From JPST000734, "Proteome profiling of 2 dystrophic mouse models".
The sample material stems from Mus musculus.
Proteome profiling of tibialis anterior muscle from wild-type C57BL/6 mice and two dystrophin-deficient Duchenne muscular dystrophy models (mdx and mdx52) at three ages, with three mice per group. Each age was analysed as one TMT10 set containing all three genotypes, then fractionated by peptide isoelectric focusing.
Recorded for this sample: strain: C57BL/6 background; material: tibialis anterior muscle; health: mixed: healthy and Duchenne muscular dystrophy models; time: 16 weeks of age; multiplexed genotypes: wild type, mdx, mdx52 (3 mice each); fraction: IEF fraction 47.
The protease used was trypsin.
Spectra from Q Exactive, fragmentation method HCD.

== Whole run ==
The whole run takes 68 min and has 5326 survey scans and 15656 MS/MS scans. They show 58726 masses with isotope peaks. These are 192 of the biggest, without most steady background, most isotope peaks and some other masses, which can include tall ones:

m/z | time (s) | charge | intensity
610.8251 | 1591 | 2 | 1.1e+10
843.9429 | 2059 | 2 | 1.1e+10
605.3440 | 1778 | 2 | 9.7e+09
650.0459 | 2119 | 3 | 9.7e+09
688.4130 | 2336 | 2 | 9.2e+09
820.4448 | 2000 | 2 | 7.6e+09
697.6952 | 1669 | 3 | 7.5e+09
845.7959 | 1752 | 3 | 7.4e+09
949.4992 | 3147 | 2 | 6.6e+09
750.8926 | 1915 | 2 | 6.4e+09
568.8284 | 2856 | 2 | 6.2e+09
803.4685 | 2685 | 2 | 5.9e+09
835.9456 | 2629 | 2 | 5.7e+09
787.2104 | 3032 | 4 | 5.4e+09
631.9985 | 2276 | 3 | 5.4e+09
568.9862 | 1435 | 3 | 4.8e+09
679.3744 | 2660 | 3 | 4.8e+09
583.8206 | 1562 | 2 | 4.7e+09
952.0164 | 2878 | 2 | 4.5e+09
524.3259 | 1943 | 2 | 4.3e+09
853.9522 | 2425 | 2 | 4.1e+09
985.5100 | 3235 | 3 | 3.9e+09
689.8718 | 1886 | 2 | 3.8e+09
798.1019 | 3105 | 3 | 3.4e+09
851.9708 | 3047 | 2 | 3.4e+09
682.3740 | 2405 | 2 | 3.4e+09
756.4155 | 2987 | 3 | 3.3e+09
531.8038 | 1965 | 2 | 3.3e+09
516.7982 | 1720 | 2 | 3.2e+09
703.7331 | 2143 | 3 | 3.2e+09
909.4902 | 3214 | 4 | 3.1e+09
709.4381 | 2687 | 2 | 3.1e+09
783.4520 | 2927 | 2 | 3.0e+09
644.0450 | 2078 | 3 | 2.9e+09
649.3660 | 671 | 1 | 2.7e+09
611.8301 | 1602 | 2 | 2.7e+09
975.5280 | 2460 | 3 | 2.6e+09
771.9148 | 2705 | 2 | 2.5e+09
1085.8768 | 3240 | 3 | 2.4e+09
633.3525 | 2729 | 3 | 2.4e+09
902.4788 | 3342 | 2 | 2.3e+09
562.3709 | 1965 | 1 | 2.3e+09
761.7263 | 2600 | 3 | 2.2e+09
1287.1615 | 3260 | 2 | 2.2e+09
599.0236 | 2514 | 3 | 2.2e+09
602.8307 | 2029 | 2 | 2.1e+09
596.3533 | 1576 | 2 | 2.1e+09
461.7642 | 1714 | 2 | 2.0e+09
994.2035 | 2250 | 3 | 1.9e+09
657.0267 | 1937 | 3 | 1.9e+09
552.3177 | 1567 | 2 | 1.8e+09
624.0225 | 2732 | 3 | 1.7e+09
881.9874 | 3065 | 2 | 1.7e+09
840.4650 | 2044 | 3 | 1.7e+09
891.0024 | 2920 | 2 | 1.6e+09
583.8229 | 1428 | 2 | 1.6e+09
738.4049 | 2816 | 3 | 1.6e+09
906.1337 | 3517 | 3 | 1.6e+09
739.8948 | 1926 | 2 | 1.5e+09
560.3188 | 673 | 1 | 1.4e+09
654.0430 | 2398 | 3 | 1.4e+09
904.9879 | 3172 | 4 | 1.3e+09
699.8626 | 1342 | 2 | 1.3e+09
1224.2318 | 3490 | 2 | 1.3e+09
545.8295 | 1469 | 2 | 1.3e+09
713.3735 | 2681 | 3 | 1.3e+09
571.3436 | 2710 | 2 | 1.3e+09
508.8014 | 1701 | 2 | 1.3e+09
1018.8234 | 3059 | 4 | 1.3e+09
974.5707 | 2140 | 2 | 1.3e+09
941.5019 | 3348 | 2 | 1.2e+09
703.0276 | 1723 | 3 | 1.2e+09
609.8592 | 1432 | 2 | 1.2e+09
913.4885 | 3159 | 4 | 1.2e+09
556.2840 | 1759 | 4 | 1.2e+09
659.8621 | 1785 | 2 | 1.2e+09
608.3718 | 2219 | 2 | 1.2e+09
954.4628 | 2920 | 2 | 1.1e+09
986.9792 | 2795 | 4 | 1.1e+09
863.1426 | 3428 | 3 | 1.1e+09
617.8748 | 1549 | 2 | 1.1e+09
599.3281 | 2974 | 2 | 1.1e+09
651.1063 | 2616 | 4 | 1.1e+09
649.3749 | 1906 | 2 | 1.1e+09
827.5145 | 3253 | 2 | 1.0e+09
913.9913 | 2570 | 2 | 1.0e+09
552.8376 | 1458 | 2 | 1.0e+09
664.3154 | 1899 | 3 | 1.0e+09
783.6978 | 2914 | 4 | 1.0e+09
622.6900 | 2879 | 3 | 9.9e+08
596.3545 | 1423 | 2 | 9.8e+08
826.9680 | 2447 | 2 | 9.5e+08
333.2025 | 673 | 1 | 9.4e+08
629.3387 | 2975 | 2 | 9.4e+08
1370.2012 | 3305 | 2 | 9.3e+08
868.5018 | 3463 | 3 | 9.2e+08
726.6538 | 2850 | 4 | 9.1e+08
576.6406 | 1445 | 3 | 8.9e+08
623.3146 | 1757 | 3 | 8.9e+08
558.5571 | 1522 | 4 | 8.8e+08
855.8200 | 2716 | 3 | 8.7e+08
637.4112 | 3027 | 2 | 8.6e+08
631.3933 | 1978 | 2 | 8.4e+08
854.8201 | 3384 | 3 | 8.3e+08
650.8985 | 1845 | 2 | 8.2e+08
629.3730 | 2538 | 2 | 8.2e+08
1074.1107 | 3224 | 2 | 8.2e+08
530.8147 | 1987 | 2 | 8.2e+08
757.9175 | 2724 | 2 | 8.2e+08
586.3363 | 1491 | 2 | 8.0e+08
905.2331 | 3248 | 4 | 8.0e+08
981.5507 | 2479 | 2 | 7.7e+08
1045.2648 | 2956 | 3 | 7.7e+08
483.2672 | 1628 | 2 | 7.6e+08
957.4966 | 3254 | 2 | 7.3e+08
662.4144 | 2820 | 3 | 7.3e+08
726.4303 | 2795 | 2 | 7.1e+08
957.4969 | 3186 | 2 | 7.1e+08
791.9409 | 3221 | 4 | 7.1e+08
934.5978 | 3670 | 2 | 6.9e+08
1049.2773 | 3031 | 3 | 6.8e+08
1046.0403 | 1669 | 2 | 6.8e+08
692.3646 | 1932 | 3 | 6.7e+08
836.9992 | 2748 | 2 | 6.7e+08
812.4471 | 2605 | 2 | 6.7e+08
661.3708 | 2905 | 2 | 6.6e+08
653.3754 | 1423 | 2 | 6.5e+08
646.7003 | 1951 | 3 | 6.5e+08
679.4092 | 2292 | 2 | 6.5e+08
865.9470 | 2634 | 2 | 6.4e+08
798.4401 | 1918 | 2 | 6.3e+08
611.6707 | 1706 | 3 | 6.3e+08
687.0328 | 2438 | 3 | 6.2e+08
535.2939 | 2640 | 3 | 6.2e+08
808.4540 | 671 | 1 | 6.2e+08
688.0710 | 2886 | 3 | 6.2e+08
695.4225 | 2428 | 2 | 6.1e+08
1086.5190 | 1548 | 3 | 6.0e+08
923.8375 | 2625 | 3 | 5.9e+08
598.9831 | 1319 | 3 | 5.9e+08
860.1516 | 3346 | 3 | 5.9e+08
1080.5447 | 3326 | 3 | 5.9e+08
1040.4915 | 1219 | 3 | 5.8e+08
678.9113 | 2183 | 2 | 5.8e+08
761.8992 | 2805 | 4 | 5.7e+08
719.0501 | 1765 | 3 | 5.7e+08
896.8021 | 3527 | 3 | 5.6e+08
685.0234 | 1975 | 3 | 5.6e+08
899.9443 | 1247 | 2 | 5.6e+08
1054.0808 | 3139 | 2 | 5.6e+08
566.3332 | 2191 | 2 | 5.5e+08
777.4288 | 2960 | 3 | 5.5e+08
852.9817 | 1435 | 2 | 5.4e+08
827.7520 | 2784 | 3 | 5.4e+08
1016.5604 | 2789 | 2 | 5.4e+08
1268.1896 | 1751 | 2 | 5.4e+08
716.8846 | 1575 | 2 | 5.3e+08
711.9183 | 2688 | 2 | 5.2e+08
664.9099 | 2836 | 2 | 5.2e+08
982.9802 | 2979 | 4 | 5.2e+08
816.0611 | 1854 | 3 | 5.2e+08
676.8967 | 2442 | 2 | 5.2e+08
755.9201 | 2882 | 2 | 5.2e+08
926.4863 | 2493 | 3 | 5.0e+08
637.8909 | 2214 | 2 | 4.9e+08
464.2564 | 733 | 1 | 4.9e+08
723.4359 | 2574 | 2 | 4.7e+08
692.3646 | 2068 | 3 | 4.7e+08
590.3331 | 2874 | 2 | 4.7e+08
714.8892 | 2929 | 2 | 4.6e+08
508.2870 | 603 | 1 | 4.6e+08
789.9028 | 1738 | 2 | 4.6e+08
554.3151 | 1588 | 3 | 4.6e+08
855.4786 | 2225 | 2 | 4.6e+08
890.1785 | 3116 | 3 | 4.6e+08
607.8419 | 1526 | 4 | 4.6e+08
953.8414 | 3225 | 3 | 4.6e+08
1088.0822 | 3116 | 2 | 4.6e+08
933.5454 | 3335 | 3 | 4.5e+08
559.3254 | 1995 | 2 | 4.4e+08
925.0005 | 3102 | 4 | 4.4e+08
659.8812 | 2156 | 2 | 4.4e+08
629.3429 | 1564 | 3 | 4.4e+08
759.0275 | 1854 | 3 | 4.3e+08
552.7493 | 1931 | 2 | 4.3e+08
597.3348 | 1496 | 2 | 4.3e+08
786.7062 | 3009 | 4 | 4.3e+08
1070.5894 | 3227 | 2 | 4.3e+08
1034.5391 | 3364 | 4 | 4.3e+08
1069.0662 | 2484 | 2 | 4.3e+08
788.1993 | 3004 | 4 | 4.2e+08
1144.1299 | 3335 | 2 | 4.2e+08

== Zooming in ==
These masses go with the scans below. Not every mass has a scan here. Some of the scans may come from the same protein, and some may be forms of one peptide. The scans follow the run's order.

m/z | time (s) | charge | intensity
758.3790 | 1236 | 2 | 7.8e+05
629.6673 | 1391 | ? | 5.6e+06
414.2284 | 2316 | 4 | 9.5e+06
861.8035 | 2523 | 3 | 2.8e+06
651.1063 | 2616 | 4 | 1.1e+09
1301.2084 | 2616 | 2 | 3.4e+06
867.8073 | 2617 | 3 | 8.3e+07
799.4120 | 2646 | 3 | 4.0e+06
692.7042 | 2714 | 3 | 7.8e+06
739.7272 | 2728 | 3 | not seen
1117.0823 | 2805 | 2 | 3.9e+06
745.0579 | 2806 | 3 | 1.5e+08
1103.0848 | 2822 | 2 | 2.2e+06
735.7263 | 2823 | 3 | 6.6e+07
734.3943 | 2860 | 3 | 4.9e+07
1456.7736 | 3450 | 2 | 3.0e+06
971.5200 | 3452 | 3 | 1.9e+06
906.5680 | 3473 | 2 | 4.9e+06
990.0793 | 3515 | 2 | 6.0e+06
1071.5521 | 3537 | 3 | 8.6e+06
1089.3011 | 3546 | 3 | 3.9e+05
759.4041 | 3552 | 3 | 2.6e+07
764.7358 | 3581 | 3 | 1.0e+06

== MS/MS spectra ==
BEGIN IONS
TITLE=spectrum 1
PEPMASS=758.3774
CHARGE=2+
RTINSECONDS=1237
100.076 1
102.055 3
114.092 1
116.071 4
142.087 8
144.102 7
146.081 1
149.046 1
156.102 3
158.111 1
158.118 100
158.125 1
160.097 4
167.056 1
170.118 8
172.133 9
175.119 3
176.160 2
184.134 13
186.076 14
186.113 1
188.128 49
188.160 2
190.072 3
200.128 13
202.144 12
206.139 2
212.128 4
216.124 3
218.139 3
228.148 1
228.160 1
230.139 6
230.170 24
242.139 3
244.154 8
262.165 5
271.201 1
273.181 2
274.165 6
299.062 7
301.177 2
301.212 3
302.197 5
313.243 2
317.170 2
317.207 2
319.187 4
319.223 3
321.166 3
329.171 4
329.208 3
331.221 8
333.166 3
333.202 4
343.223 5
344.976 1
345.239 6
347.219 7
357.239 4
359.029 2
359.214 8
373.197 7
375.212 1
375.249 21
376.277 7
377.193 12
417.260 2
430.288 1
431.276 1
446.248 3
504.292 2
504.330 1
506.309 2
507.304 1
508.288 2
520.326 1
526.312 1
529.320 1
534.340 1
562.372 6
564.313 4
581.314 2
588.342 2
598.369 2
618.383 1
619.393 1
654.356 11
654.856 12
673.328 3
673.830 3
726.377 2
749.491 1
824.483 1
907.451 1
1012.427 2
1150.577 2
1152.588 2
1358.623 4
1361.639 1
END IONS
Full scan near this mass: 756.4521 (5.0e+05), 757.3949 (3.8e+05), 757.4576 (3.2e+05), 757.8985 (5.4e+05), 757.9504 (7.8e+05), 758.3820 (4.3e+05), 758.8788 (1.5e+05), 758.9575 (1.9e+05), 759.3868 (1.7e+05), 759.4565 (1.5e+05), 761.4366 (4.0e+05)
Fragment annotation: y1+ +K[+229.1629] = 376.28, y2+ +Q = 504.33, y3+ +N = 618.38, y5+ +C[+57.0215]E = 907.45, b1+ +[+229.1629]-E = 359.21, b2+ +S = 446.25, b6+ = 1012.43, a1+ = 331.22, a3+ = 581.31, immonium E = 102.06, intact tag = 230.17
Match: [+229.1629]-ESYC[+57.0215]ENQK[+229.1629]
Probability: 90%
Source protein: Bromodomain-containing protein 1 (Brd1, G5E8P1)

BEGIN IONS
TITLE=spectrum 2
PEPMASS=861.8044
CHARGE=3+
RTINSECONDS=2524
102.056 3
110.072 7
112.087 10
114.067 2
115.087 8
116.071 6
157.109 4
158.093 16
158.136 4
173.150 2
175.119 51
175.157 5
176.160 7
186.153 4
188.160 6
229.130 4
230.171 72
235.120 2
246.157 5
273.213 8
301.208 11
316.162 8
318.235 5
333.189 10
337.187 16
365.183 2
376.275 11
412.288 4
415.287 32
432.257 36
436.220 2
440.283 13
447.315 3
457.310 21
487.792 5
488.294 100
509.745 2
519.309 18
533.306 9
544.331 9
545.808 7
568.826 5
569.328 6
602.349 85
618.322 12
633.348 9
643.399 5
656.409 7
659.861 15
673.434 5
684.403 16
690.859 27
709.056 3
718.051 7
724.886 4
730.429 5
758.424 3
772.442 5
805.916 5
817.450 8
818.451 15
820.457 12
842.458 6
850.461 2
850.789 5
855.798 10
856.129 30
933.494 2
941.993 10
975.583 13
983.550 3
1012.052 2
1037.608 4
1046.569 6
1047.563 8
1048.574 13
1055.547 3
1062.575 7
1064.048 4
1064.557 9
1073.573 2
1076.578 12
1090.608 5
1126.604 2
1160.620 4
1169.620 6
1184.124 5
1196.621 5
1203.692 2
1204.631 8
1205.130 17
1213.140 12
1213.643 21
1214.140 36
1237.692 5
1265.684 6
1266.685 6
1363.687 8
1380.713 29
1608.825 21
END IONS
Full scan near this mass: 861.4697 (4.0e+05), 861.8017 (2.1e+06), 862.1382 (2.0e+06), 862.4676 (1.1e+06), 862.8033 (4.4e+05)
Fragment annotation: y1+ +R = 175.12, y2+ +A = 246.16, y3+ +S = 333.19, y4+ +V = 432.26, y6+ +GE = 618.32, y7+ +K[+229.1629] = 975.58, y7++ = 488.29, y8+ +D = 1090.61, y8++ = 545.81, y9+ +I = 1203.69, y9++ = 602.35, y10++ +D = 659.86, y16++ = 941.99, y18++ +PF = 1064.05, b1+ +[+229.1629]-A = 301.21, b2+ +R = 457.31, b8++ = 533.31, b9++ +A = 568.83, b10+ +E = 1265.68, b10++ = 633.35, b11+ +D = 1380.71, b11++ = 690.86, b13+ +ID = 1608.83, b14++ +K[+229.1629] = 983.55, b15++ +G = 1012.05, b16++ +E = 1076.58, b18++ +VS = 1169.62, y1-H2O+ = 157.11, y1-NH3+ = 158.09, y2-NH3+ = 229.13, y3-NH3+ = 316.16, y8-NH3+ = 1073.57, y18-NH3++ = 1055.55, b2-NH3+ = 440.28, b4-NH3+ = 684.40, b8-NH3+ = 1048.57, b11-NH3+ = 1363.69, b18-H2O++ = 1160.62, a1+ = 273.21, a10+ = 1237.69, precursor-H2O+++ = 855.80, precursor-NH3+++ = 856.13, internal-PD[-18.0106]GL = 365.18, internal-K[+229.1629]G = 415.29, internal-PD[-18.0106]GLA = 436.22, internal-K[+229.1629]GE = 544.33, internal-IDK[+229.1629]G = 643.40, immonium E = 102.06, immonium R-NH3 = 112.09, intact tag = 230.17, b9++ isotope = 569.33, y18++ isotope = 1064.56, b10+ isotope = 1266.69
Match: [+229.1629]-ARPFPD[-18.0106]GLAEDIDK[+229.1629]GEVSAR
Probability: 85%
Source protein: Elongation factor 2 (Eef2, P58252)

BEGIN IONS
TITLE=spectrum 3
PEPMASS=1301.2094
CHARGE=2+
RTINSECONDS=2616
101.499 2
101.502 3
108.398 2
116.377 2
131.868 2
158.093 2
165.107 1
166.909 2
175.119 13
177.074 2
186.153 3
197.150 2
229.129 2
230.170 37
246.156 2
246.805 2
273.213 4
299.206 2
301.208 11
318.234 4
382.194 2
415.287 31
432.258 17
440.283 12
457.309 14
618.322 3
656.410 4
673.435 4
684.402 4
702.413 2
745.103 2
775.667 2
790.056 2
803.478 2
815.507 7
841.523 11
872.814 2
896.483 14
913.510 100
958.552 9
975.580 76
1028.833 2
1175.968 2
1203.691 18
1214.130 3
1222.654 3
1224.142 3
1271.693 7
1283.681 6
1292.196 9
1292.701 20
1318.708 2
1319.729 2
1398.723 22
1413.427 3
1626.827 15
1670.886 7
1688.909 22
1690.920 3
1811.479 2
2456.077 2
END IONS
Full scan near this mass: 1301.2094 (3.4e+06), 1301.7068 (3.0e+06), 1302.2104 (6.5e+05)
Against scan 2, this peptide measures about 18.01 Da heavier. Recurring here: scan 2's b1+, b2+, y1+, y2+, y4+, y6+, y7+ and y9+. Moved by the same mass: scan 2's b11+ to 1398.72, b13+ to 1626.83.
Fragment annotation: y1+ +R = 175.12, y2+ +A = 246.16, y4+ +VS = 432.26, y6+ +GE = 618.32, y7+ +K[+229.1629] = 975.58, y9+ +ID = 1203.69, y10+ +D = 1318.71, y14+ = 1688.91, b1+ +[+229.1629]-A = 301.21, b2+ +R = 457.31, b6+ = 913.51, b11+ = 1398.72, b13+ +ID = 1626.83, y1-NH3+ = 158.09, y2-NH3+ = 229.13, y7-NH3+ = 958.55, y14-H2O+ = 1670.89, b2-NH3+ = 440.28, b4-NH3+ = 684.40, b6-NH3+ = 896.48, a1+ = 273.21, precursor-H2O++ = 1292.20, precursor-NH3++ = 1292.70, internal-K[+229.1629]G = 415.29, intact tag = 230.17
Match: [+229.1629]-ARPFPDGLAEDIDK[+229.1629]GEVSAR
Probability: 99%
Source protein: Elongation factor 2 (Eef2, P58252)

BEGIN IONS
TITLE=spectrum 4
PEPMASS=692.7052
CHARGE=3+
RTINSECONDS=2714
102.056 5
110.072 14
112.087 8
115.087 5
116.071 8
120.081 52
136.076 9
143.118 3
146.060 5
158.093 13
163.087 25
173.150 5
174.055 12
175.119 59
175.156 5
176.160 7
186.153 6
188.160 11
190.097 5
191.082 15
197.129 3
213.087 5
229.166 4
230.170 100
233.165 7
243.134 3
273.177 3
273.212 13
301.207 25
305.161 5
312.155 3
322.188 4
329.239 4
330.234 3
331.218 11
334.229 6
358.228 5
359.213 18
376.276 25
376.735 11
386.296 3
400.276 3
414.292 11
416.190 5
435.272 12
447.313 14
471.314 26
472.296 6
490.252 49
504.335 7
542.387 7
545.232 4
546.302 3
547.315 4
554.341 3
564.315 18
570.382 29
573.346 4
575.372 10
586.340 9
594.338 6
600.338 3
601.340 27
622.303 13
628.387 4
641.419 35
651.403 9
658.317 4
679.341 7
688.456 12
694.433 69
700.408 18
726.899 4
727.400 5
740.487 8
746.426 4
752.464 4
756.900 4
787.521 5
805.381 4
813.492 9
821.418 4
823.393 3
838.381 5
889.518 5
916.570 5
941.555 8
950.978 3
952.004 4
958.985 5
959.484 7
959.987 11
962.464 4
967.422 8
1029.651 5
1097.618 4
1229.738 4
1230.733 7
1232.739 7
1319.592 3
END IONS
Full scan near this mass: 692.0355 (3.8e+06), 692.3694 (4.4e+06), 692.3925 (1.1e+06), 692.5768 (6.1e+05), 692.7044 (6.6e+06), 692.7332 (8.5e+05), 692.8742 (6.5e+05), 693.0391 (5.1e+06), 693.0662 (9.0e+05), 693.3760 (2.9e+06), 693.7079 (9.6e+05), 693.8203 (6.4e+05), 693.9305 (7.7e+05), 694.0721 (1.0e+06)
Fragment annotation: y1+ +R = 175.12, y2+ +F = 322.19, y3+ +L = 435.27, y4+ +E = 564.32, y5+ +D = 679.34, y8++ +GSR = 490.25, b1+ +[+229.1629]-A = 301.21, b2+ +L = 414.29, b3+ +G = 471.31, b4+ +V = 570.38, b5+ +A = 641.42, b6+ +V = 740.49, b11+ = 1097.62, b15++ = 756.90, b16++ +E = 821.42, y1-NH3+ = 158.09, y2-NH3+ = 305.16, y4-H2O+ = 546.30, y8-NH3+ = 962.46, y13-NH3+ = 1319.59, a1+ = 273.21, a2+ = 386.30, a4+ = 542.39, internal-DGSR = 416.19, immonium E = 102.06, immonium R-NH3 = 112.09, immonium F = 120.08, intact tag = 230.17
Match: [+229.1629]-ALGVAVGGGADGSRDELFR
Probability: 99%
Source protein: Syntaxin-18 (Stx18, Q8VDS8)

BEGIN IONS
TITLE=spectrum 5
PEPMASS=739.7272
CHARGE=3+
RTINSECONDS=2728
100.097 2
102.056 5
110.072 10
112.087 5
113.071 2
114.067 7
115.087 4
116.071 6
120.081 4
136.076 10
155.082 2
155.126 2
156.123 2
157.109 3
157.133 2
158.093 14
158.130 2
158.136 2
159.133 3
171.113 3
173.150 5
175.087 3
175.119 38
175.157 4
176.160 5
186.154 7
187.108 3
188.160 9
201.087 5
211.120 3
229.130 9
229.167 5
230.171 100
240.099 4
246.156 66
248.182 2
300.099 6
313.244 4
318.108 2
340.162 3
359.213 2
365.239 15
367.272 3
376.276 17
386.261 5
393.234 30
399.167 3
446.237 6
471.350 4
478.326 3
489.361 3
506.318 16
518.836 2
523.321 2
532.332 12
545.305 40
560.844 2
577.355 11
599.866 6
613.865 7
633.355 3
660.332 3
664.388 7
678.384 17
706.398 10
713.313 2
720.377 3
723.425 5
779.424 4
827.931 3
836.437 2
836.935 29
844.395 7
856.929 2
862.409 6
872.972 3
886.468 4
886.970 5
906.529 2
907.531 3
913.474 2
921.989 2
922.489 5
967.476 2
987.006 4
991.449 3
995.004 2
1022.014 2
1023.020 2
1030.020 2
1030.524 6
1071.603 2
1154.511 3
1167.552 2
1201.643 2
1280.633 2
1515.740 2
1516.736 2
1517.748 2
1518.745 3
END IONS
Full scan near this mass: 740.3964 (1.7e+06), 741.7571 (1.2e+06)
Fragment annotation: y1+ +R = 175.12, y2+ +A = 246.16, y4+ +AE = 446.24, y5+ +V = 545.31, y6+ +D = 660.33, y7+ +W[+15.9949] = 862.41, y8+ +E = 991.45, y9+ +Y = 1154.51, b1+ +[+229.1629]-Y = 393.23, b2+ +L = 506.32, b3+ +A = 577.36, b4+ +E = 706.40, b5++ +K[+229.1629] = 532.33, b6++ +Y = 613.87, b7++ +E = 678.38, b8++ +W[+15.9949] = 779.42, b9++ +D = 836.94, b10++ +V = 886.47, b11++ +A = 921.99, y1-H2O+ = 157.11, y1-NH3+ = 158.09, y2-NH3+ = 229.13, y7-H2O+ = 844.40, b9-H2O++ = 827.93, b11-NH3++ = 913.47, a1+ = 365.24, a2+ = 478.33, internal-VA = 171.11, internal-AE = 201.09, internal-W[+15.9949]D = 318.11, immonium E = 102.06, immonium R-NH3 = 112.09, immonium Y = 136.08, intact tag = 230.17, b10++ isotope = 886.97, b11++ isotope = 922.49
Match: [+229.1629]-YLAEK[+229.1629]YEW[+15.9949]DVAEAR
Probability: 90%
Source protein: Elongation factor 2 (Eef2, P58252)

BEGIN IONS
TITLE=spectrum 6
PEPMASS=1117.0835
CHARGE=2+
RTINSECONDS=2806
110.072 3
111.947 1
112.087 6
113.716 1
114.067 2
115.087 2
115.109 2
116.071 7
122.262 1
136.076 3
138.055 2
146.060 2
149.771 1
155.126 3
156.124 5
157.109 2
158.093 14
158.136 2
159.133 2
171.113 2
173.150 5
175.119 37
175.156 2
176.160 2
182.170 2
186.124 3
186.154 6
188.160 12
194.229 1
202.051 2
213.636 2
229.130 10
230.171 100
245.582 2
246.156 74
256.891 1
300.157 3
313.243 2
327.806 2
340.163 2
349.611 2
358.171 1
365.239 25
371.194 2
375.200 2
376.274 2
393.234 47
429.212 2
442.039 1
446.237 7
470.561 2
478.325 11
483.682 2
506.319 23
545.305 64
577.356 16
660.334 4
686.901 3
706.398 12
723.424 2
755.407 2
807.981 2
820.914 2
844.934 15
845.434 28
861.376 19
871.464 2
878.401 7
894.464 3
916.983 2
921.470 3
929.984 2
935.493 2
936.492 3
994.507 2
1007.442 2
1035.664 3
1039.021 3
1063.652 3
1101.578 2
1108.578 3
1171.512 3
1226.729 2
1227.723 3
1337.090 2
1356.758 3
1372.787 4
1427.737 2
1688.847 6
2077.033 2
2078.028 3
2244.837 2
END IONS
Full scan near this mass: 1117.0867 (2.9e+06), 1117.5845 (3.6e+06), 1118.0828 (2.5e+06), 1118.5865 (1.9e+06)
Compared with scan 5, this peptide measures about 15.99 Da heavier. Recurring here: scan 5's b2+, b3+, b4+, y1+, y2+, y4+, y5+ and y6+. Shifted by that mass, divided by the ion's charge: scan 5's b9++ to 844.93, b10++ to 894.46, b11++ to 929.98, y7+ to 878.40, y8+ to 1007.44.
Fragment annotation: y1+ +R = 175.12, y2+ +A = 246.16, y3+ +E = 375.20, y4+ +A = 446.24, y5+ +V = 545.31, y6+ +D = 660.33, y7+ +W[+31.9898] = 878.40, y8+ +E = 1007.44, b1+ +[+229.1629]-Y = 393.23, b2+ +L = 506.32, b3+ +A = 577.36, b4+ +E = 706.40, b5+ +K[+229.1629] = 1063.65, b6+ +Y = 1226.73, b9+ +EW[+31.9898]D = 1688.85, b9++ = 844.93, b10++ +V = 894.46, b11++ +A = 929.98, b12++ +E = 994.51, y1-H2O+ = 157.11, y1-NH3+ = 158.09, y2-NH3+ = 229.13, y3-NH3+ = 358.17, y4-NH3+ = 429.21, y7-NH3+ = 861.38, b11-NH3++ = 921.47, a1+ = 365.24, a2+ = 478.33, a5+ = 1035.66, precursor-NH3++ = 1108.58, internal-VA = 171.11, internal-VAE = 300.16, internal-VAEA = 371.19, immonium R-NH3 = 112.09, immonium Y = 136.08, intact tag = 230.17, b9++ isotope = 845.43, b6+ isotope = 1227.72
Match: [+229.1629]-YLAEK[+229.1629]YEW[+31.9898]DVAEAR
Probability: 90%
Source protein: Elongation factor 2 (Eef2, P58252)

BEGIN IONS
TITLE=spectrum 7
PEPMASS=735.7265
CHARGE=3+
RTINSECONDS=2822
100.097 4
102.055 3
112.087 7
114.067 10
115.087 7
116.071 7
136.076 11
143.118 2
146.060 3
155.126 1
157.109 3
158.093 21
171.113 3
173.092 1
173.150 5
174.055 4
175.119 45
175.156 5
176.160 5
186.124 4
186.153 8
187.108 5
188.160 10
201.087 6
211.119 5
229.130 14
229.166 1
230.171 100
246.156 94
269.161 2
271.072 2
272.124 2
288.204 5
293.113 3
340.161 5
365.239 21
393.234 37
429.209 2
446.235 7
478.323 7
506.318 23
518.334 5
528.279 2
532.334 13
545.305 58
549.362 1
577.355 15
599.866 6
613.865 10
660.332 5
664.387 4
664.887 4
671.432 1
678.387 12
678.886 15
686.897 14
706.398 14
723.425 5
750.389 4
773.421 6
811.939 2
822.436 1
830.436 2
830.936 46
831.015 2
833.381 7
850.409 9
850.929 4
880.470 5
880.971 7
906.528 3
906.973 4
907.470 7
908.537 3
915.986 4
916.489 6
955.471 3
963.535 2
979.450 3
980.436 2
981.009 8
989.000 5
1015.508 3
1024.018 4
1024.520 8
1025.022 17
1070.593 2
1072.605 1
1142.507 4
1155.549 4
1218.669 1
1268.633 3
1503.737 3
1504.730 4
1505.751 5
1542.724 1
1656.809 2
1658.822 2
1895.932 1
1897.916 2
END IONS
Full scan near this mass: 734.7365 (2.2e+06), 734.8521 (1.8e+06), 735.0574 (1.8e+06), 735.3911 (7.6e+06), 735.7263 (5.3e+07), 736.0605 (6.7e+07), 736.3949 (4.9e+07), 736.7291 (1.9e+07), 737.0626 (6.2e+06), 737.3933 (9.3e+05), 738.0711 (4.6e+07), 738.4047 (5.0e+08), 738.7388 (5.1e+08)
Relative to scan 5, the neutral mass is about 12.00 Da lighter. Recurring here: that scan's b5++, b6++, b7++, y1+, y2+, y4+, y5+ and y6+. Moved by the same mass, divided by the ion's charge: scan 5's b8++ to 773.42, b9++ to 830.94, b10++ to 880.47, b11++ to 915.99, y7+ to 850.41.
Fragment annotation: y1+ +R = 175.12, y2+ +A = 246.16, y4+ +AE = 446.24, y5+ +V = 545.31, y6+ +D = 660.33, y7+ +W[+3.9949] = 850.41, y8+ +E = 979.45, y9+ +Y = 1142.51, y10++ +K[+229.1629] = 750.39, y13++ +LAE = 906.97, b1+ +[+229.1629]-Y = 393.23, b2+ +L = 506.32, b3+ +A = 577.36, b4+ +E = 706.40, b5++ +K[+229.1629] = 532.33, b6++ +Y = 613.87, b7++ +E = 678.39, b8++ +W[+3.9949] = 773.42, b9++ +D = 830.94, b10++ +V = 880.47, b11++ +A = 915.99, y1-H2O+ = 157.11, y1-NH3+ = 158.09, y2-NH3+ = 229.13, y4-NH3+ = 429.21, y5-NH3+ = 528.28, y7-NH3+ = 833.38, b11-NH3++ = 907.47, a1+ = 365.24, a2+ = 478.32, a3+ = 549.36, internal-VA-CO = 143.12, internal-VA = 171.11, internal-AE-CO = 173.09, internal-AE = 201.09, internal-AEA = 272.12, internal-YE = 293.11, internal-LAEK[+229.1629] = 671.43, immonium E = 102.06, immonium R-NH3 = 112.09, immonium Y = 136.08, intact tag = 230.17, b7++ isotope = 678.89, b10++ isotope = 880.97, b11++ isotope = 916.49
Match: [+229.1629]-YLAEK[+229.1629]YEW[+3.9949]DVAEAR
Probability: 90%
Source protein: Elongation factor 2 (Eef2, P58252)

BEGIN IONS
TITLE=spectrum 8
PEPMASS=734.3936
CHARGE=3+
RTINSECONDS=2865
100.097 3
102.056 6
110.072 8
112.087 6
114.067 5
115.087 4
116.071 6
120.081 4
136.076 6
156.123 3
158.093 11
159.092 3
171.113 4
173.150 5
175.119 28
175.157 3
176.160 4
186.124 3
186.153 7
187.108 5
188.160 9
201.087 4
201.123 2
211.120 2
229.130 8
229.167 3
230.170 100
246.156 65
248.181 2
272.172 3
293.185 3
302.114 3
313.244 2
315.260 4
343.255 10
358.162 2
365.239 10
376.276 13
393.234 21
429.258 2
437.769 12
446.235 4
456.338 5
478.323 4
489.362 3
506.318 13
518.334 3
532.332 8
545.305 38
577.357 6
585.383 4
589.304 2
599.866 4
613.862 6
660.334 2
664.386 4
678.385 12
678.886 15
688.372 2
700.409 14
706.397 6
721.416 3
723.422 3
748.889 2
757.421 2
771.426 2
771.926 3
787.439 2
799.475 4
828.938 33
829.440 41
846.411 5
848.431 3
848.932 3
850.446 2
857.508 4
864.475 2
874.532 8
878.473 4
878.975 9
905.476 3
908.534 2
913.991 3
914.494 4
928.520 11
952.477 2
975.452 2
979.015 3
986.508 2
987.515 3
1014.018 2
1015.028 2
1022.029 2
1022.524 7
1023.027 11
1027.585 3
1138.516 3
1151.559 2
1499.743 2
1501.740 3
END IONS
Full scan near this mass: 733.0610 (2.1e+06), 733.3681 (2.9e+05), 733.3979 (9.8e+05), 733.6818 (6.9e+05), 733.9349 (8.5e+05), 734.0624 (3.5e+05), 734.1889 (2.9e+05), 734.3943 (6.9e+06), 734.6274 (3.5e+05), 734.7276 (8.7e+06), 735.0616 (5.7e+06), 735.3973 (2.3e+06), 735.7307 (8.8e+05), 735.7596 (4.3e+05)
Relative to scan 7, the neutral mass is about 4.00 Da lighter. Shared peaks include scan 7's b5++, b6++, b7++, y1+, y2+, y4+, y5+ and y6+. Moved by the same mass, divided by the ion's charge: that scan's b8++ to 771.43, b9++ to 828.94, b10++ to 878.47, b11++ to 913.99, y7+ to 846.41.
Fragment annotation: y1+ +R = 175.12, y2+ +A = 246.16, y4+ +AE = 446.24, y5+ +V = 545.31, y6+ +D = 660.33, y7+ +W = 846.41, y8+ +E = 975.45, y9+ +Y = 1138.52, y12++ +AEK[+229.1629] = 848.43, b1+ +[+229.1629]-Y = 393.23, b2+ +L = 506.32, b3+ +A = 577.36, b4+ +E = 706.40, b5++ +K[+229.1629] = 532.33, b6++ +Y = 613.86, b7++ +E = 678.39, b8++ +W = 771.43, b9++ +D = 828.94, b10++ +V = 878.47, b11++ +A = 913.99, y1-NH3+ = 158.09, y2-NH3+ = 229.13, b11-NH3++ = 905.48, a1+ = 365.24, a2+ = 478.32, internal-VA = 171.11, internal-AE = 201.09, internal-WD = 302.11, immonium E = 102.06, immonium R-NH3 = 112.09, immonium Y = 136.08, immonium W = 159.09, intact tag = 230.17, b7++ isotope = 678.89, b8++ isotope = 771.93, b9++ isotope = 829.44, y12++ isotope = 848.93, b10++ isotope = 878.98, b11++ isotope = 914.49
Match: [+229.1629]-YLAEK[+229.1629]YEWDVAEAR
Probability: 99%
Source protein: Elongation factor 2 (Eef2, P58252)

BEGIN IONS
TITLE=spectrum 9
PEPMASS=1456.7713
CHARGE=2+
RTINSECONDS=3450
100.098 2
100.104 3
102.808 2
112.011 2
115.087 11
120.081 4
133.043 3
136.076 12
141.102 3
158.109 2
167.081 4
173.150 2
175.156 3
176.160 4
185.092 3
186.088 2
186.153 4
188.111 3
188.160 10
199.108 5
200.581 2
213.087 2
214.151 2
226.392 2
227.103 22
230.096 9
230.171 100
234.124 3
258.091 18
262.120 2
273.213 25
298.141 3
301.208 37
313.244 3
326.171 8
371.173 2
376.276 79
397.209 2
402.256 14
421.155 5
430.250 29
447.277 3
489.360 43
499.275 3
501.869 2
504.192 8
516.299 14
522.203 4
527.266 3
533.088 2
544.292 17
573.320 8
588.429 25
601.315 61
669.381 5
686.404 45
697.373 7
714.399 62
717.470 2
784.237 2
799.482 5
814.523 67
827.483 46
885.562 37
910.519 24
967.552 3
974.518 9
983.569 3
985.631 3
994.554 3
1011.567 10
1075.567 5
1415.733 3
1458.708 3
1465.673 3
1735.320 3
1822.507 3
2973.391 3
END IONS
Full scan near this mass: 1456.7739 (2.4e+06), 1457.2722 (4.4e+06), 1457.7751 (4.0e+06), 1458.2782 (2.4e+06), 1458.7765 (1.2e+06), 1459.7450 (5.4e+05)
Fragment annotation: y1+ +K[+229.1629] = 376.28, y2+ +L = 489.36, y3+ +V = 588.43, y4+ +E = 717.47, y5+ +P = 814.52, y6+ +A = 885.56, b1+ +[+229.1629]-A = 301.21, b2+ +E = 430.25, b3+ +N = 544.29, b4+ +G = 601.32, b5+ +L = 714.40, b6+ +L = 827.48, b7+ +M[+15.9949] = 974.52, b8+ +T = 1075.57, b3-NH3+ = 527.27, b5-NH3+ = 697.37, b7-CH4SO+ = 910.52, b8-CH4SO+ = 1011.57, a1+ = 273.21, a2+ = 402.26, a3+ = 516.30, a4+ = 573.32, a5+ = 686.40, a6+ = 799.48, internal-AN = 186.09, internal-TP = 199.11, internal-PE = 227.10, internal-PC[+57.0215]-CO = 230.10, internal-NF-CO = 234.12, internal-PC[+57.0215] = 258.09, internal-NF = 262.12, internal-APE = 298.14, internal-PEV = 326.17, internal-VAPE = 397.21, internal-PC[+57.0215]Y = 421.16, internal-TPC[+57.0215]Y = 522.20, immonium F = 120.08, immonium C(cam) = 133.04, immonium Y = 136.08, intact tag = 230.17
Match: [+229.1629]-AENGLLM[+15.9949]TPC[+57.0215]YTANFVAPEVLK[+229.1629]
Probability: 99%
Source protein: Ribosomal protein S6 kinase alpha-1 (Rps6ka1, P18653) (or a close relative)

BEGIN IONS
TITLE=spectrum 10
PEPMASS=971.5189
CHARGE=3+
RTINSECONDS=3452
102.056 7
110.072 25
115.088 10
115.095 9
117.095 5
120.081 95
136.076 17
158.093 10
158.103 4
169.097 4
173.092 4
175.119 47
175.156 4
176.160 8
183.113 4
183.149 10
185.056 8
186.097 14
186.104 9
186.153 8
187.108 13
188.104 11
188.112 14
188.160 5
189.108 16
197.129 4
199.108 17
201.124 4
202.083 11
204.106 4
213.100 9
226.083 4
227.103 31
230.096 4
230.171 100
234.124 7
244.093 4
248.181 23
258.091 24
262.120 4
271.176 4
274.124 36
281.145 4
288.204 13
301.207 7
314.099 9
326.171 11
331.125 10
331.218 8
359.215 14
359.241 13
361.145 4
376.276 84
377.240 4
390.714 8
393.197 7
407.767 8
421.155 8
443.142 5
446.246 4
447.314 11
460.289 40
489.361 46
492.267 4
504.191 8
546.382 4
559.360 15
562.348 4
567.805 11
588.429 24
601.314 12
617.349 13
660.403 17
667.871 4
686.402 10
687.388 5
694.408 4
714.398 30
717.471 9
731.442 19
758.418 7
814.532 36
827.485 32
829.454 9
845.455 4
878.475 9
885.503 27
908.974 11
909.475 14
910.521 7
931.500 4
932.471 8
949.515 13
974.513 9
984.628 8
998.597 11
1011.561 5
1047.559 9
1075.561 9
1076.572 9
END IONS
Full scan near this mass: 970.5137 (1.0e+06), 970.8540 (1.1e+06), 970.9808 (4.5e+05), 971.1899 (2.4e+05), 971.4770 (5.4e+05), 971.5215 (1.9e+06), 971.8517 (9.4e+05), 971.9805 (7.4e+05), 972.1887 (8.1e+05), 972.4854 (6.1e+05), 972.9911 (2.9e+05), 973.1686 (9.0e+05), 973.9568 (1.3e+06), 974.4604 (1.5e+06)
Same neutral mass as scan 9, at another charge and at about the same time. Recurring here: scan 9's b6+, b7+, b8+, y1+, y2+, y3+, y4+ and y5+.
Fragment annotation: y1+ +K[+229.1629] = 376.28, y2+ +L = 489.36, y3+ +V = 588.43, y4+ +E = 717.47, y4++ = 359.24, y5+ +P = 814.53, y5++ = 407.77, y7+ +VA = 984.63, b1+ +[+229.1629]-A = 301.21, b4+ +ENG = 601.31, b5+ +L = 714.40, b6+ +L = 827.49, b7+ +M[+15.9949] = 974.51, b8+ +T = 1075.56, b7-CH4SO+ = 910.52, b8-CH4SO+ = 1011.56, a5+ = 686.40, internal-PEV = 326.17, internal-PC[+57.0215]Y = 421.16, immonium E = 102.06, immonium F = 120.08, immonium Y = 136.08, intact tag = 230.17, b8+ isotope = 1076.57
Match: [+229.1629]-AENGLLM[+15.9949]TPC[+57.0215]YTANFVAPEVLK[+229.1629]
Probability: 99%
Source protein: Ribosomal protein S6 kinase alpha-1 (Rps6ka1, P18653) (or a close relative)

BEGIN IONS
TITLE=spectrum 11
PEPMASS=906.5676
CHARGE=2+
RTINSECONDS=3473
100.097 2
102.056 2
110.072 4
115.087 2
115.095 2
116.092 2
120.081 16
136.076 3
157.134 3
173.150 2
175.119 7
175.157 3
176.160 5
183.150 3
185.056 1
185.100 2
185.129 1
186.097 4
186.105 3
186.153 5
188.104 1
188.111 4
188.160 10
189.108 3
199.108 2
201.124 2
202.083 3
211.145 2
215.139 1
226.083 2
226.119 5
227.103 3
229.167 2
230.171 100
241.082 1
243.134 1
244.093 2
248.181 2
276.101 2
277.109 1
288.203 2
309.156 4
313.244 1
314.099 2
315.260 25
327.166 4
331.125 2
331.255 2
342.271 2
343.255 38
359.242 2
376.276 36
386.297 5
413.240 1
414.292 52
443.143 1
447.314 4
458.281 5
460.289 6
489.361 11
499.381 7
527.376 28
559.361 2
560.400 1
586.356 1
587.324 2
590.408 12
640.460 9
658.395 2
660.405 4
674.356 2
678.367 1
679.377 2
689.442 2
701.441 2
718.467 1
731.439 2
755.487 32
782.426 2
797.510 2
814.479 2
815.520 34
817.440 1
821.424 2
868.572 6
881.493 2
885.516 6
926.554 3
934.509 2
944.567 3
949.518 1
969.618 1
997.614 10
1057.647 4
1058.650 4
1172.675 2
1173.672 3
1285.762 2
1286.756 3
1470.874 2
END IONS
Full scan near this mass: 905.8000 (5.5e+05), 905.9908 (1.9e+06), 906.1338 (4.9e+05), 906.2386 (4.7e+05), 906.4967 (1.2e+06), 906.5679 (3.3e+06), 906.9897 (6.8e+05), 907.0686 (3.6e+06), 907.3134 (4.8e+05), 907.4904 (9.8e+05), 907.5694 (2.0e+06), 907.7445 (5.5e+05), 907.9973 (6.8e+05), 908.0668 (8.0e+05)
Fragment annotation: y1+ +K[+229.1629] = 376.28, y2+ +L = 489.36, y3+ +T = 590.41, y4+ +Q = 718.47, y5+ +P = 815.52, y6+ +E = 944.57, y7+ +I = 1057.65, y8+ +D = 1172.68, y9+ +L = 1285.76, b1+ +[+229.1629]-I = 343.26, b2+ +A = 414.29, b3+ +I = 527.38, b4+ +L = 640.46, b5+ +D = 755.49, b6+ +I = 868.57, b7+ +E = 997.61, y4-NH3+ = 701.44, y5-H2O+ = 797.51, y6-H2O+ = 926.55, a1+ = 315.26, a2+ = 386.30, a3+ = 499.38, a7+ = 969.62, internal-AI-CO = 157.13, internal-AI = 185.13, internal-EP-CO = 199.11, internal-TL = 215.14, internal-PQ = 226.12, internal-EP = 227.10, internal-IE = 243.13, internal-PQT-H2O = 309.16, internal-PQT = 327.17, internal-AILD = 413.24, immonium E = 102.06, intact tag = 230.17, y7+ isotope = 1058.65, y8+ isotope = 1173.67, y9+ isotope = 1286.76
Match: [+229.1629]-IAILDIEPQTLK[+229.1629]
Probability: 99%
Source protein: 55 kDa erythrocyte membrane protein (Mpp1, P70290)

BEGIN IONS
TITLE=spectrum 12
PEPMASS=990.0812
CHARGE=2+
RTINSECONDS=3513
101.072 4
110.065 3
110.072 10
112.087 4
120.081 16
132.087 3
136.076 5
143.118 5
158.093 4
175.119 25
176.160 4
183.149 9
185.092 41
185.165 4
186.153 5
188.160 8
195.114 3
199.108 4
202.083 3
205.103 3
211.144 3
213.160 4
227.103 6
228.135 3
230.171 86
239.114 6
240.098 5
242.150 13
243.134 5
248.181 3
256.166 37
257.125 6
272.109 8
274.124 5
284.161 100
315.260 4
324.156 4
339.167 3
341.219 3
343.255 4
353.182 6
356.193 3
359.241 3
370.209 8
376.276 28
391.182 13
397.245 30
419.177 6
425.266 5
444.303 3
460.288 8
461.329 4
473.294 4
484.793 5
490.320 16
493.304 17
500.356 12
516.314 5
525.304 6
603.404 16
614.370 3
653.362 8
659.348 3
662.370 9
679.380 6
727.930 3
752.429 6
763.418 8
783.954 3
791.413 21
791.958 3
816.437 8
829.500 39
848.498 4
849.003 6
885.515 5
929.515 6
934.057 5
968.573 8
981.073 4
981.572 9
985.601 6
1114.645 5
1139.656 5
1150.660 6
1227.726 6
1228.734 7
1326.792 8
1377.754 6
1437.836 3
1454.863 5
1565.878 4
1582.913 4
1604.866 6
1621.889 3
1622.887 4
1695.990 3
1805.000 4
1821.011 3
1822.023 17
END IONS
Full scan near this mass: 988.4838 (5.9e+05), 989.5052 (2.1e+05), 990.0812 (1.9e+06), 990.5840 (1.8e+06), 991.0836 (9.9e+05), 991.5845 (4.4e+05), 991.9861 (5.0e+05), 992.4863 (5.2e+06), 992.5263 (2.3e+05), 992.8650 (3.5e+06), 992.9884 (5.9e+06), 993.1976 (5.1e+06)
Fragment annotation: y1+ +K[+229.1629] = 376.28, y2+ +N = 490.32, y3+ +L = 603.40, y5+ +PE = 829.50, y6+ +R = 985.60, y7+ +E = 1114.65, y8+ +L = 1227.73, y8++ = 614.37, y9+ +V = 1326.79, y10+ +Q = 1454.86, y10++ = 727.93, y11+ +Q = 1582.91, y11++ = 791.96, y12+ +L = 1695.99, y12++ = 848.50, b2+ +[+42.0106]-AA = 185.09, b3+ +V = 284.16, b4+ +L = 397.25, b5+ +Q = 525.30, b6+ +Q = 653.36, b7+ +V = 752.43, b10+ +LER = 1150.66, y2-NH3+ = 473.29, y6-NH3+ = 968.57, y10-NH3+ = 1437.84, y11-NH3+ = 1565.88, a3+ = 256.17, precursor-H2O++ = 981.07, precursor-NH3++ = 981.57, internal-VL-CO = 185.17, internal-PE-CO = 199.11, internal-VL = 213.16, internal-PE = 227.10, internal-QV = 228.14, internal-LQ = 242.15, internal-LE = 243.13, internal-QQ = 257.13, internal-VLQ = 341.22, internal-QQV = 356.19, internal-LQQ = 370.21, immonium Q = 101.07, immonium R-NH3 = 112.09, intact tag = 230.17, y12++ isotope = 849.00, y8+ isotope = 1228.73
Match: [+42.0106]-AAVLQQVLERPELNK[+229.1629]
Probability: 99%
Source protein: Nucleoprotein TPR (Tpr, F6ZDS4)

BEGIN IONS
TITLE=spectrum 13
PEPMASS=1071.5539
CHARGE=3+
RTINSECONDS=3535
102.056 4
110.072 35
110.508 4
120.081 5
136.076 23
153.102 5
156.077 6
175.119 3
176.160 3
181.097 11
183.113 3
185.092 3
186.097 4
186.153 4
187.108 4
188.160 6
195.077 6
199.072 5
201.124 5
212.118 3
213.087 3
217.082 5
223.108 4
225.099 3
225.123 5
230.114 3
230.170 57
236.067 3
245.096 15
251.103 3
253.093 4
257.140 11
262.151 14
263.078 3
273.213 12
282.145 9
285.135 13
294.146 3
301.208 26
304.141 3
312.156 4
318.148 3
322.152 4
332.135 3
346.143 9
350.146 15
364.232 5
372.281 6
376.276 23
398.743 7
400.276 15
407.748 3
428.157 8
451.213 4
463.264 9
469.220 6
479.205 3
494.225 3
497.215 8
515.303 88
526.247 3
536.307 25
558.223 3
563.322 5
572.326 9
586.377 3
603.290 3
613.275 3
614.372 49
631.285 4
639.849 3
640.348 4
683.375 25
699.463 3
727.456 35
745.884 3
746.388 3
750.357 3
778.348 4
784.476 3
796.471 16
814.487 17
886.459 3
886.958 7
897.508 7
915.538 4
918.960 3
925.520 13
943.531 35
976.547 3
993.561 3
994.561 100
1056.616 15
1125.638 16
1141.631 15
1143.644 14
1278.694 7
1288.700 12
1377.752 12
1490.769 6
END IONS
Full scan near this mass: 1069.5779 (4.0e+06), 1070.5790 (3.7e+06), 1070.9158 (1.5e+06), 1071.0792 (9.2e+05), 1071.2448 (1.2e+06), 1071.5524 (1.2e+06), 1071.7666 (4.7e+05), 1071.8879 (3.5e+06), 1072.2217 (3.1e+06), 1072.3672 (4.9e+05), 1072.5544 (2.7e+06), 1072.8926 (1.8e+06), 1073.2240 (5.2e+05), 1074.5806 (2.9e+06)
Fragment annotation: y1+ +K[+229.1629] = 376.28, y2+ +C[+57.0215] = 536.31, y3+ +F = 683.38, y5+ +TL = 897.51, y6+ +P = 994.56, y7+ +F = 1141.63, y8+ +H = 1278.69, y8++ = 639.85, y10+ +PD = 1490.77, y10++ = 745.88, b1+ +[+229.1629]-A = 301.21, b2+ +V = 400.28, b3+ +D = 515.30, b4+ +V = 614.37, b5+ +L = 727.46, b6+ +S = 814.49, b7+ +E = 943.53, b8+ +L = 1056.62, b9+ +S = 1143.64, b11+ +YA = 1377.75, y6-H2O+ = 976.55, b7-H2O+ = 925.52, b9-H2O+ = 1125.64, b10-H2O+ = 1288.70, a1+ = 273.21, a2+ = 372.28, a4+ = 586.38, a5+ = 699.46, a7+ = 915.54, internal-LS-H2O = 183.11, internal-PD-CO = 185.09, internal-SE-H2O = 199.07, internal-LS = 201.12, internal-PD = 213.09, internal-SE = 217.08, internal-SY-CO = 223.11, internal-DH-CO = 225.10, internal-PM[+15.9949] = 245.10, internal-SY = 251.10, internal-DH = 253.09, internal-HF-CO = 257.14, internal-HF = 285.14, internal-PM[+15.9949]T = 346.14, internal-PDH = 350.15, internal-PDHF = 497.22, internal-PM[+15.9949]TPD = 558.22, immonium E = 102.06, immonium H = 110.07, immonium F = 120.08, immonium Y = 136.08, intact tag = 230.17, y8++ isotope = 640.35, y10++ isotope = 746.39
Match: [+229.1629]-AVDVLSELSYAPM[+15.9949]TPDHFPTLFC[+57.0215]K[+229.1629]
Probability: 99%
Source protein: Pyruvate dehydrogenase phosphatase regulatory subunit, mitochondrial (Pdpr, Q7TSQ8)

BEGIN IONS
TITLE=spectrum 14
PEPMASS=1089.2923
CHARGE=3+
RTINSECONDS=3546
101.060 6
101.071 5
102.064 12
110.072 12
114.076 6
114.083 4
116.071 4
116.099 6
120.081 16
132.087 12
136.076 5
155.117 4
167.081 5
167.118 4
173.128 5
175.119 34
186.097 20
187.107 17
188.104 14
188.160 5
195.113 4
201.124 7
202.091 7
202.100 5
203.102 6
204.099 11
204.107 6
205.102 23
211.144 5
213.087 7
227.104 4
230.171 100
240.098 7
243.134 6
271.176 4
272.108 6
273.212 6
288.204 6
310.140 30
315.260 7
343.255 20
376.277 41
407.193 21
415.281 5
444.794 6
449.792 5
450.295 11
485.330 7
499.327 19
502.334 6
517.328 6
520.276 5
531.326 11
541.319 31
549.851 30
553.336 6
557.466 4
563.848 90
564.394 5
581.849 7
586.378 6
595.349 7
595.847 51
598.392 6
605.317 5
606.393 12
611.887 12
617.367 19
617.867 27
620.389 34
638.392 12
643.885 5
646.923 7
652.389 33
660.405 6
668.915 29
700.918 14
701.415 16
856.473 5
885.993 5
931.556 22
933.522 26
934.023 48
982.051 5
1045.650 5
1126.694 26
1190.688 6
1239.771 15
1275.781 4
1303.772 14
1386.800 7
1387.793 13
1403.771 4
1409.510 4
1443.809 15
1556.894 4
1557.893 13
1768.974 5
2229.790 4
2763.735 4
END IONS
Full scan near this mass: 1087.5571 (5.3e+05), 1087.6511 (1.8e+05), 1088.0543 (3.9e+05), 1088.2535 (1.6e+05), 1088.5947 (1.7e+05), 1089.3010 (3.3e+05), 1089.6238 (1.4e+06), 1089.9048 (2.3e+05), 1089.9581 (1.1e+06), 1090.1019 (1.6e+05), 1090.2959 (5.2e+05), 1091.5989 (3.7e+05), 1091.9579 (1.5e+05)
Fragment annotation: y1+ +R = 175.12, y2+ +L = 288.20, y4+ +TL = 502.33, y8+ = 931.56, y13+ = 1386.80, y14+ +G = 1443.81, y15+ +L = 1556.89, y17+ +PD = 1768.97, y18++ +P = 933.52, y19++ +P = 982.05, b1+ +[+229.1629]-L = 343.26, b3+ +M[+15.9949]D = 605.32, b5++ +K[+229.1629]V = 531.33, b6+ +E = 1190.69, b6++ = 595.85, b7+ +L = 1303.77, b7++ = 652.39, b8++ +P = 700.92, y2-NH3+ = 271.18, y5-NH3+ = 598.39, b3-CH4SO+ = 541.32, b6-CH4SO+ = 1126.69, b7-CH4SO+ = 1239.77, a1+ = 315.26, a7+ = 1275.78, internal-PPD = 310.14, internal-PPPD = 407.19, internal-PPPDL = 520.28, internal-K[+229.1629]VE = 586.38, immonium Q = 101.07, intact tag = 230.17, b8++ isotope = 701.42, y18++ isotope = 934.02
Match: [+229.1629]-LM[+15.9949]DK[+229.1629]VELPPPDLGPSSALSQTLTLLR
Probability: 99%
Source protein: Conserved oligomeric Golgi complex subunit 6 (Cog6, A0A0R4J0L5)

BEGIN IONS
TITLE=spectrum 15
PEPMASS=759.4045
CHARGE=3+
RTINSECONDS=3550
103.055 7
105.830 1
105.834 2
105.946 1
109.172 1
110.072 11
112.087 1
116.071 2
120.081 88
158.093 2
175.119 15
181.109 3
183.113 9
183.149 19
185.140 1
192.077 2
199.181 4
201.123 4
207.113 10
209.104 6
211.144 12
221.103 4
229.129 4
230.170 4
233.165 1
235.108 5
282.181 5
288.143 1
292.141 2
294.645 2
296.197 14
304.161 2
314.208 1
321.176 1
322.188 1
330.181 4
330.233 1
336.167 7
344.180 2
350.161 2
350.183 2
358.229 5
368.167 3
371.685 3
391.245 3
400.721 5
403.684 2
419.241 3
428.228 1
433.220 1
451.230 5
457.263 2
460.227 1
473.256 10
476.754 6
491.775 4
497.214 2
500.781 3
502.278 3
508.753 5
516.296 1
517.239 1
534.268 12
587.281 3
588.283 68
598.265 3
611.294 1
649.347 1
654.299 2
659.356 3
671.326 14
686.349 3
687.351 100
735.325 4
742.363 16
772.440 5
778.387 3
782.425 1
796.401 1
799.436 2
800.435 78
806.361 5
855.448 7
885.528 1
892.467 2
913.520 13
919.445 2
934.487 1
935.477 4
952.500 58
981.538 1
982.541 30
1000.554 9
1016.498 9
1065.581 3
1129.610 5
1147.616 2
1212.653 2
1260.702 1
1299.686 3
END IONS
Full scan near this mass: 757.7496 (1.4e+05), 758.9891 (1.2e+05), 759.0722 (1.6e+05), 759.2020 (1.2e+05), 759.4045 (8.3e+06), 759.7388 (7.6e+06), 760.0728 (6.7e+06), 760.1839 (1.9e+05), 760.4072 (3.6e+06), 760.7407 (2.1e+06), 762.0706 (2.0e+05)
Fragment annotation: y1+ +R = 175.12, y2+ +E = 304.16, y3+ +F = 451.23, y4+ +M[+15.9949] = 598.27, y5+ +H = 735.33, y5++ = 368.17, y6+ +A = 806.36, y6++ = 403.68, y7+ +L = 919.45, y7++ = 460.23, y8+ +P = 1016.50, y8++ = 508.75, b1+ +[+229.1629]-Q = 358.23, b2+ +D = 473.26, b3+ +D = 588.28, b4+ +V = 687.35, b5+ +L = 800.44, b6+ +I = 913.52, b7+ +S = 1000.55, b8+ +F = 1147.62, b9+ +L = 1260.70, y1-NH3+ = 158.09, y3-H2O+ = 433.22, y4-CH4SO+ = 534.27, y5-CH4SO+ = 671.33, y5-CH4SO++ = 336.17, y6-CH4SO+ = 742.36, y6-CH4SO++ = 371.69, y7-CH4SO+ = 855.45, y7-CH4SO++ = 428.23, y8-CH4SO+ = 952.50, y8-CH4SO++ = 476.75, y9-CH4SO+ = 1065.58, y10-CH4SO+ = 1212.65, y11-CH4SO+ = 1299.69, b5-H2O+ = 782.43, b7-H2O+ = 982.54, b8-H2O+ = 1129.61, a1+ = 330.23, a4+ = 659.36, a5+ = 772.44, a6+ = 885.53, internal-AH-CO = 181.11, internal-IS-H2O = 183.11, internal-LP-CO = 183.15, internal-IS = 201.12, internal-SF-CO = 207.11, internal-AH = 209.10, internal-LP = 211.14, internal-SF = 235.11, internal-PLA = 282.18, internal-LIS-H2O = 296.20, internal-LIS = 314.21, internal-LAH = 322.19, internal-PLAH = 419.24, immonium H = 110.07, immonium R-NH3 = 112.09, immonium F = 120.08, intact tag = 230.17
Match: [+229.1629]-QDDVLISFLPLAHM[+15.9949]FER
Probability: 99%
Source protein: Long-chain-fatty-acid--CoA ligase 6 (Acsl6, Q91WC3)

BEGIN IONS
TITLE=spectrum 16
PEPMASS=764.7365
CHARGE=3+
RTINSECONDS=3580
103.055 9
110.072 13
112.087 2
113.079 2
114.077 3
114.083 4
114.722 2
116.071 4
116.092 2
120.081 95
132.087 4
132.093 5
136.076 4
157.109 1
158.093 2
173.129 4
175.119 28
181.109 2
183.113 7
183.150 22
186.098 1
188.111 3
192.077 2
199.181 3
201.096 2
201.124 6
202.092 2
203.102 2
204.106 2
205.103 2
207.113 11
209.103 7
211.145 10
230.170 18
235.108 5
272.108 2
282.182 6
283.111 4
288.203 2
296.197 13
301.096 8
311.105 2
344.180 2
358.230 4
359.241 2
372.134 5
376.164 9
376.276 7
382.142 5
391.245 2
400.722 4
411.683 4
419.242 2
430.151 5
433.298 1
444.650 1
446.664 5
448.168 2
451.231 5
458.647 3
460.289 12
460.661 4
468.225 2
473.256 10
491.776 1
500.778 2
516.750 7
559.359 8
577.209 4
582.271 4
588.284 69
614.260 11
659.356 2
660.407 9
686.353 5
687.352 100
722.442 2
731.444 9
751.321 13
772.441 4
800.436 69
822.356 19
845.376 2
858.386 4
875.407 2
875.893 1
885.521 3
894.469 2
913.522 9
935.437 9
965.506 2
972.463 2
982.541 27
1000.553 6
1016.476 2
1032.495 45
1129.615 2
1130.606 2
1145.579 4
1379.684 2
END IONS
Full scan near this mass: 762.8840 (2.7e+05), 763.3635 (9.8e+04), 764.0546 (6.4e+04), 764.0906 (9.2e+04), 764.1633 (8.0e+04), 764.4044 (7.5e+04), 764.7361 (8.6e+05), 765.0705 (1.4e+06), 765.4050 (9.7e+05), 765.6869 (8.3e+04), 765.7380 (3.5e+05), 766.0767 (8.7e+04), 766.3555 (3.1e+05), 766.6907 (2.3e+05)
Relative to scan 15, the neutral mass is about 16.00 Da heavier. Recurring here: scan 15's b2+, b3+, b4+, b5+, b6+, b7+, y1+ and y3+. Moved by the same mass, divided by the ion's charge: that scan's y4+ to 614.26, y5+ to 751.32, y5++ to 376.16, y6+ to 822.36, y6++ to 411.68.
Fragment annotation: y1+ +R = 175.12, y3+ +FE = 451.23, y4+ +M[+31.9898] = 614.26, y5+ +H = 751.32, y5++ = 376.16, y6+ +A = 822.36, y6++ = 411.68, y7+ +L = 935.44, y7++ = 468.23, y8+ +P = 1032.50, y8++ = 516.75, y9+ +L = 1145.58, y11+ +SF = 1379.68, b1+ +[+229.1629]-Q = 358.23, b2+ +D = 473.26, b3+ +D = 588.28, b4+ +V = 687.35, b5+ +L = 800.44, b6+ +I = 913.52, b7+ +S = 1000.55, y1-H2O+ = 157.11, y1-NH3+ = 158.09, b7-H2O+ = 982.54, b8-H2O+ = 1129.62, a4+ = 659.36, a5+ = 772.44, a6+ = 885.52, internal-IS-CO = 173.13, internal-AH-CO = 181.11, internal-IS-H2O = 183.11, internal-LP-CO = 183.15, internal-IS = 201.12, internal-SF-CO = 207.11, internal-AH = 209.10, internal-LP = 211.15, internal-SF = 235.11, internal-PLA = 282.18, internal-M[+31.9898]F-CO = 283.11, internal-HM[+31.9898] = 301.10, internal-M[+31.9898]F = 311.11, internal-AHM[+31.9898] = 372.13, internal-PLAH = 419.24, internal-HM[+31.9898]F = 448.17, internal-HM[+31.9898]FE = 577.21, internal-PLAHM[+31.9898] = 582.27, immonium H = 110.07, immonium R-NH3 = 112.09, immonium F = 120.08, intact tag = 230.17
Match: [+229.1629]-QDDVLISFLPLAHM[+31.9898]FER
Probability: 90%
Source protein: Long-chain-fatty-acid--CoA ligase 6 (Acsl6, Q91WC3)

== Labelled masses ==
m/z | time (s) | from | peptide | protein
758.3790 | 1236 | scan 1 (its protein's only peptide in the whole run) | [+229.1629]-ESYC[+57.0215]ENQK[+229.1629] | Brd1 (rests on one peptide)
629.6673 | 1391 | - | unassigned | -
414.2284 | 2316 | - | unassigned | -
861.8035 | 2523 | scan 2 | [+229.1629]-ARPFPD[-18.0106]GLAEDIDK[+229.1629]GEVSAR | Eef2
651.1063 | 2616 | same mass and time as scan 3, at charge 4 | [+229.1629]-ARPFPDGLAEDIDK[+229.1629]GEVSAR | Eef2
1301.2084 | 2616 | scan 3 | [+229.1629]-ARPFPDGLAEDIDK[+229.1629]GEVSAR | Eef2
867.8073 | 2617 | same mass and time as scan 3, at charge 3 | [+229.1629]-ARPFPDGLAEDIDK[+229.1629]GEVSAR | Eef2
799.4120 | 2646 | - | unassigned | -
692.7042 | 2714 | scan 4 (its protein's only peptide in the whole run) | [+229.1629]-ALGVAVGGGADGSRDELFR | Stx18 (rests on one peptide)
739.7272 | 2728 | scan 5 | [+229.1629]-YLAEK[+229.1629]YEW[+15.9949]DVAEAR | Eef2
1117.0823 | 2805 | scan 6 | [+229.1629]-YLAEK[+229.1629]YEW[+31.9898]DVAEAR | Eef2
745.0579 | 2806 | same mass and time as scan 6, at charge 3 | [+229.1629]-YLAEK[+229.1629]YEW[+31.9898]DVAEAR | Eef2
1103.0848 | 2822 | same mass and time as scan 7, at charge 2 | [+229.1629]-YLAEK[+229.1629]YEW[+3.9949]DVAEAR | Eef2
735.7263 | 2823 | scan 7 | [+229.1629]-YLAEK[+229.1629]YEW[+3.9949]DVAEAR | Eef2
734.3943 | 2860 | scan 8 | [+229.1629]-YLAEK[+229.1629]YEWDVAEAR | Eef2
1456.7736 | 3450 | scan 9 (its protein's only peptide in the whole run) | [+229.1629]-AENGLLM[+15.9949]TPC[+57.0215]YTANFVAPEVLK[+229.1629] | Rps6ka1 (or a close relative) (rests on one peptide)
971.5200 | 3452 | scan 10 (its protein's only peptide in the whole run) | [+229.1629]-AENGLLM[+15.9949]TPC[+57.0215]YTANFVAPEVLK[+229.1629] | Rps6ka1 (or a close relative) (rests on one peptide)
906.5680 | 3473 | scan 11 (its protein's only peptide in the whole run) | [+229.1629]-IAILDIEPQTLK[+229.1629] | Mpp1 (rests on one peptide)
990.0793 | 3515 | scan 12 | [+42.0106]-AAVLQQVLERPELNK[+229.1629] | Tpr
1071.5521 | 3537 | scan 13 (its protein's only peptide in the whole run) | [+229.1629]-AVDVLSELSYAPM[+15.9949]TPDHFPTLFC[+57.0215]K[+229.1629] | Pdpr (rests on one peptide)
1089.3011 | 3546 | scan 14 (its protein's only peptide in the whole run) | [+229.1629]-LM[+15.9949]DK[+229.1629]VELPPPDLGPSSALSQTLTLLR | Cog6 (rests on one peptide)
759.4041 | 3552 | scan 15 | [+229.1629]-QDDVLISFLPLAHM[+15.9949]FER | Acsl6
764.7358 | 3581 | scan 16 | [+229.1629]-QDDVLISFLPLAHM[+31.9898]FER | Acsl6

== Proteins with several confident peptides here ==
- Scans 2, 3, 5, 6, 7 and 8: 2 peptides of Elongation factor 2 (Eef2, P58252). These scans cover residues 606-625 and 634-647 of its 858 residues.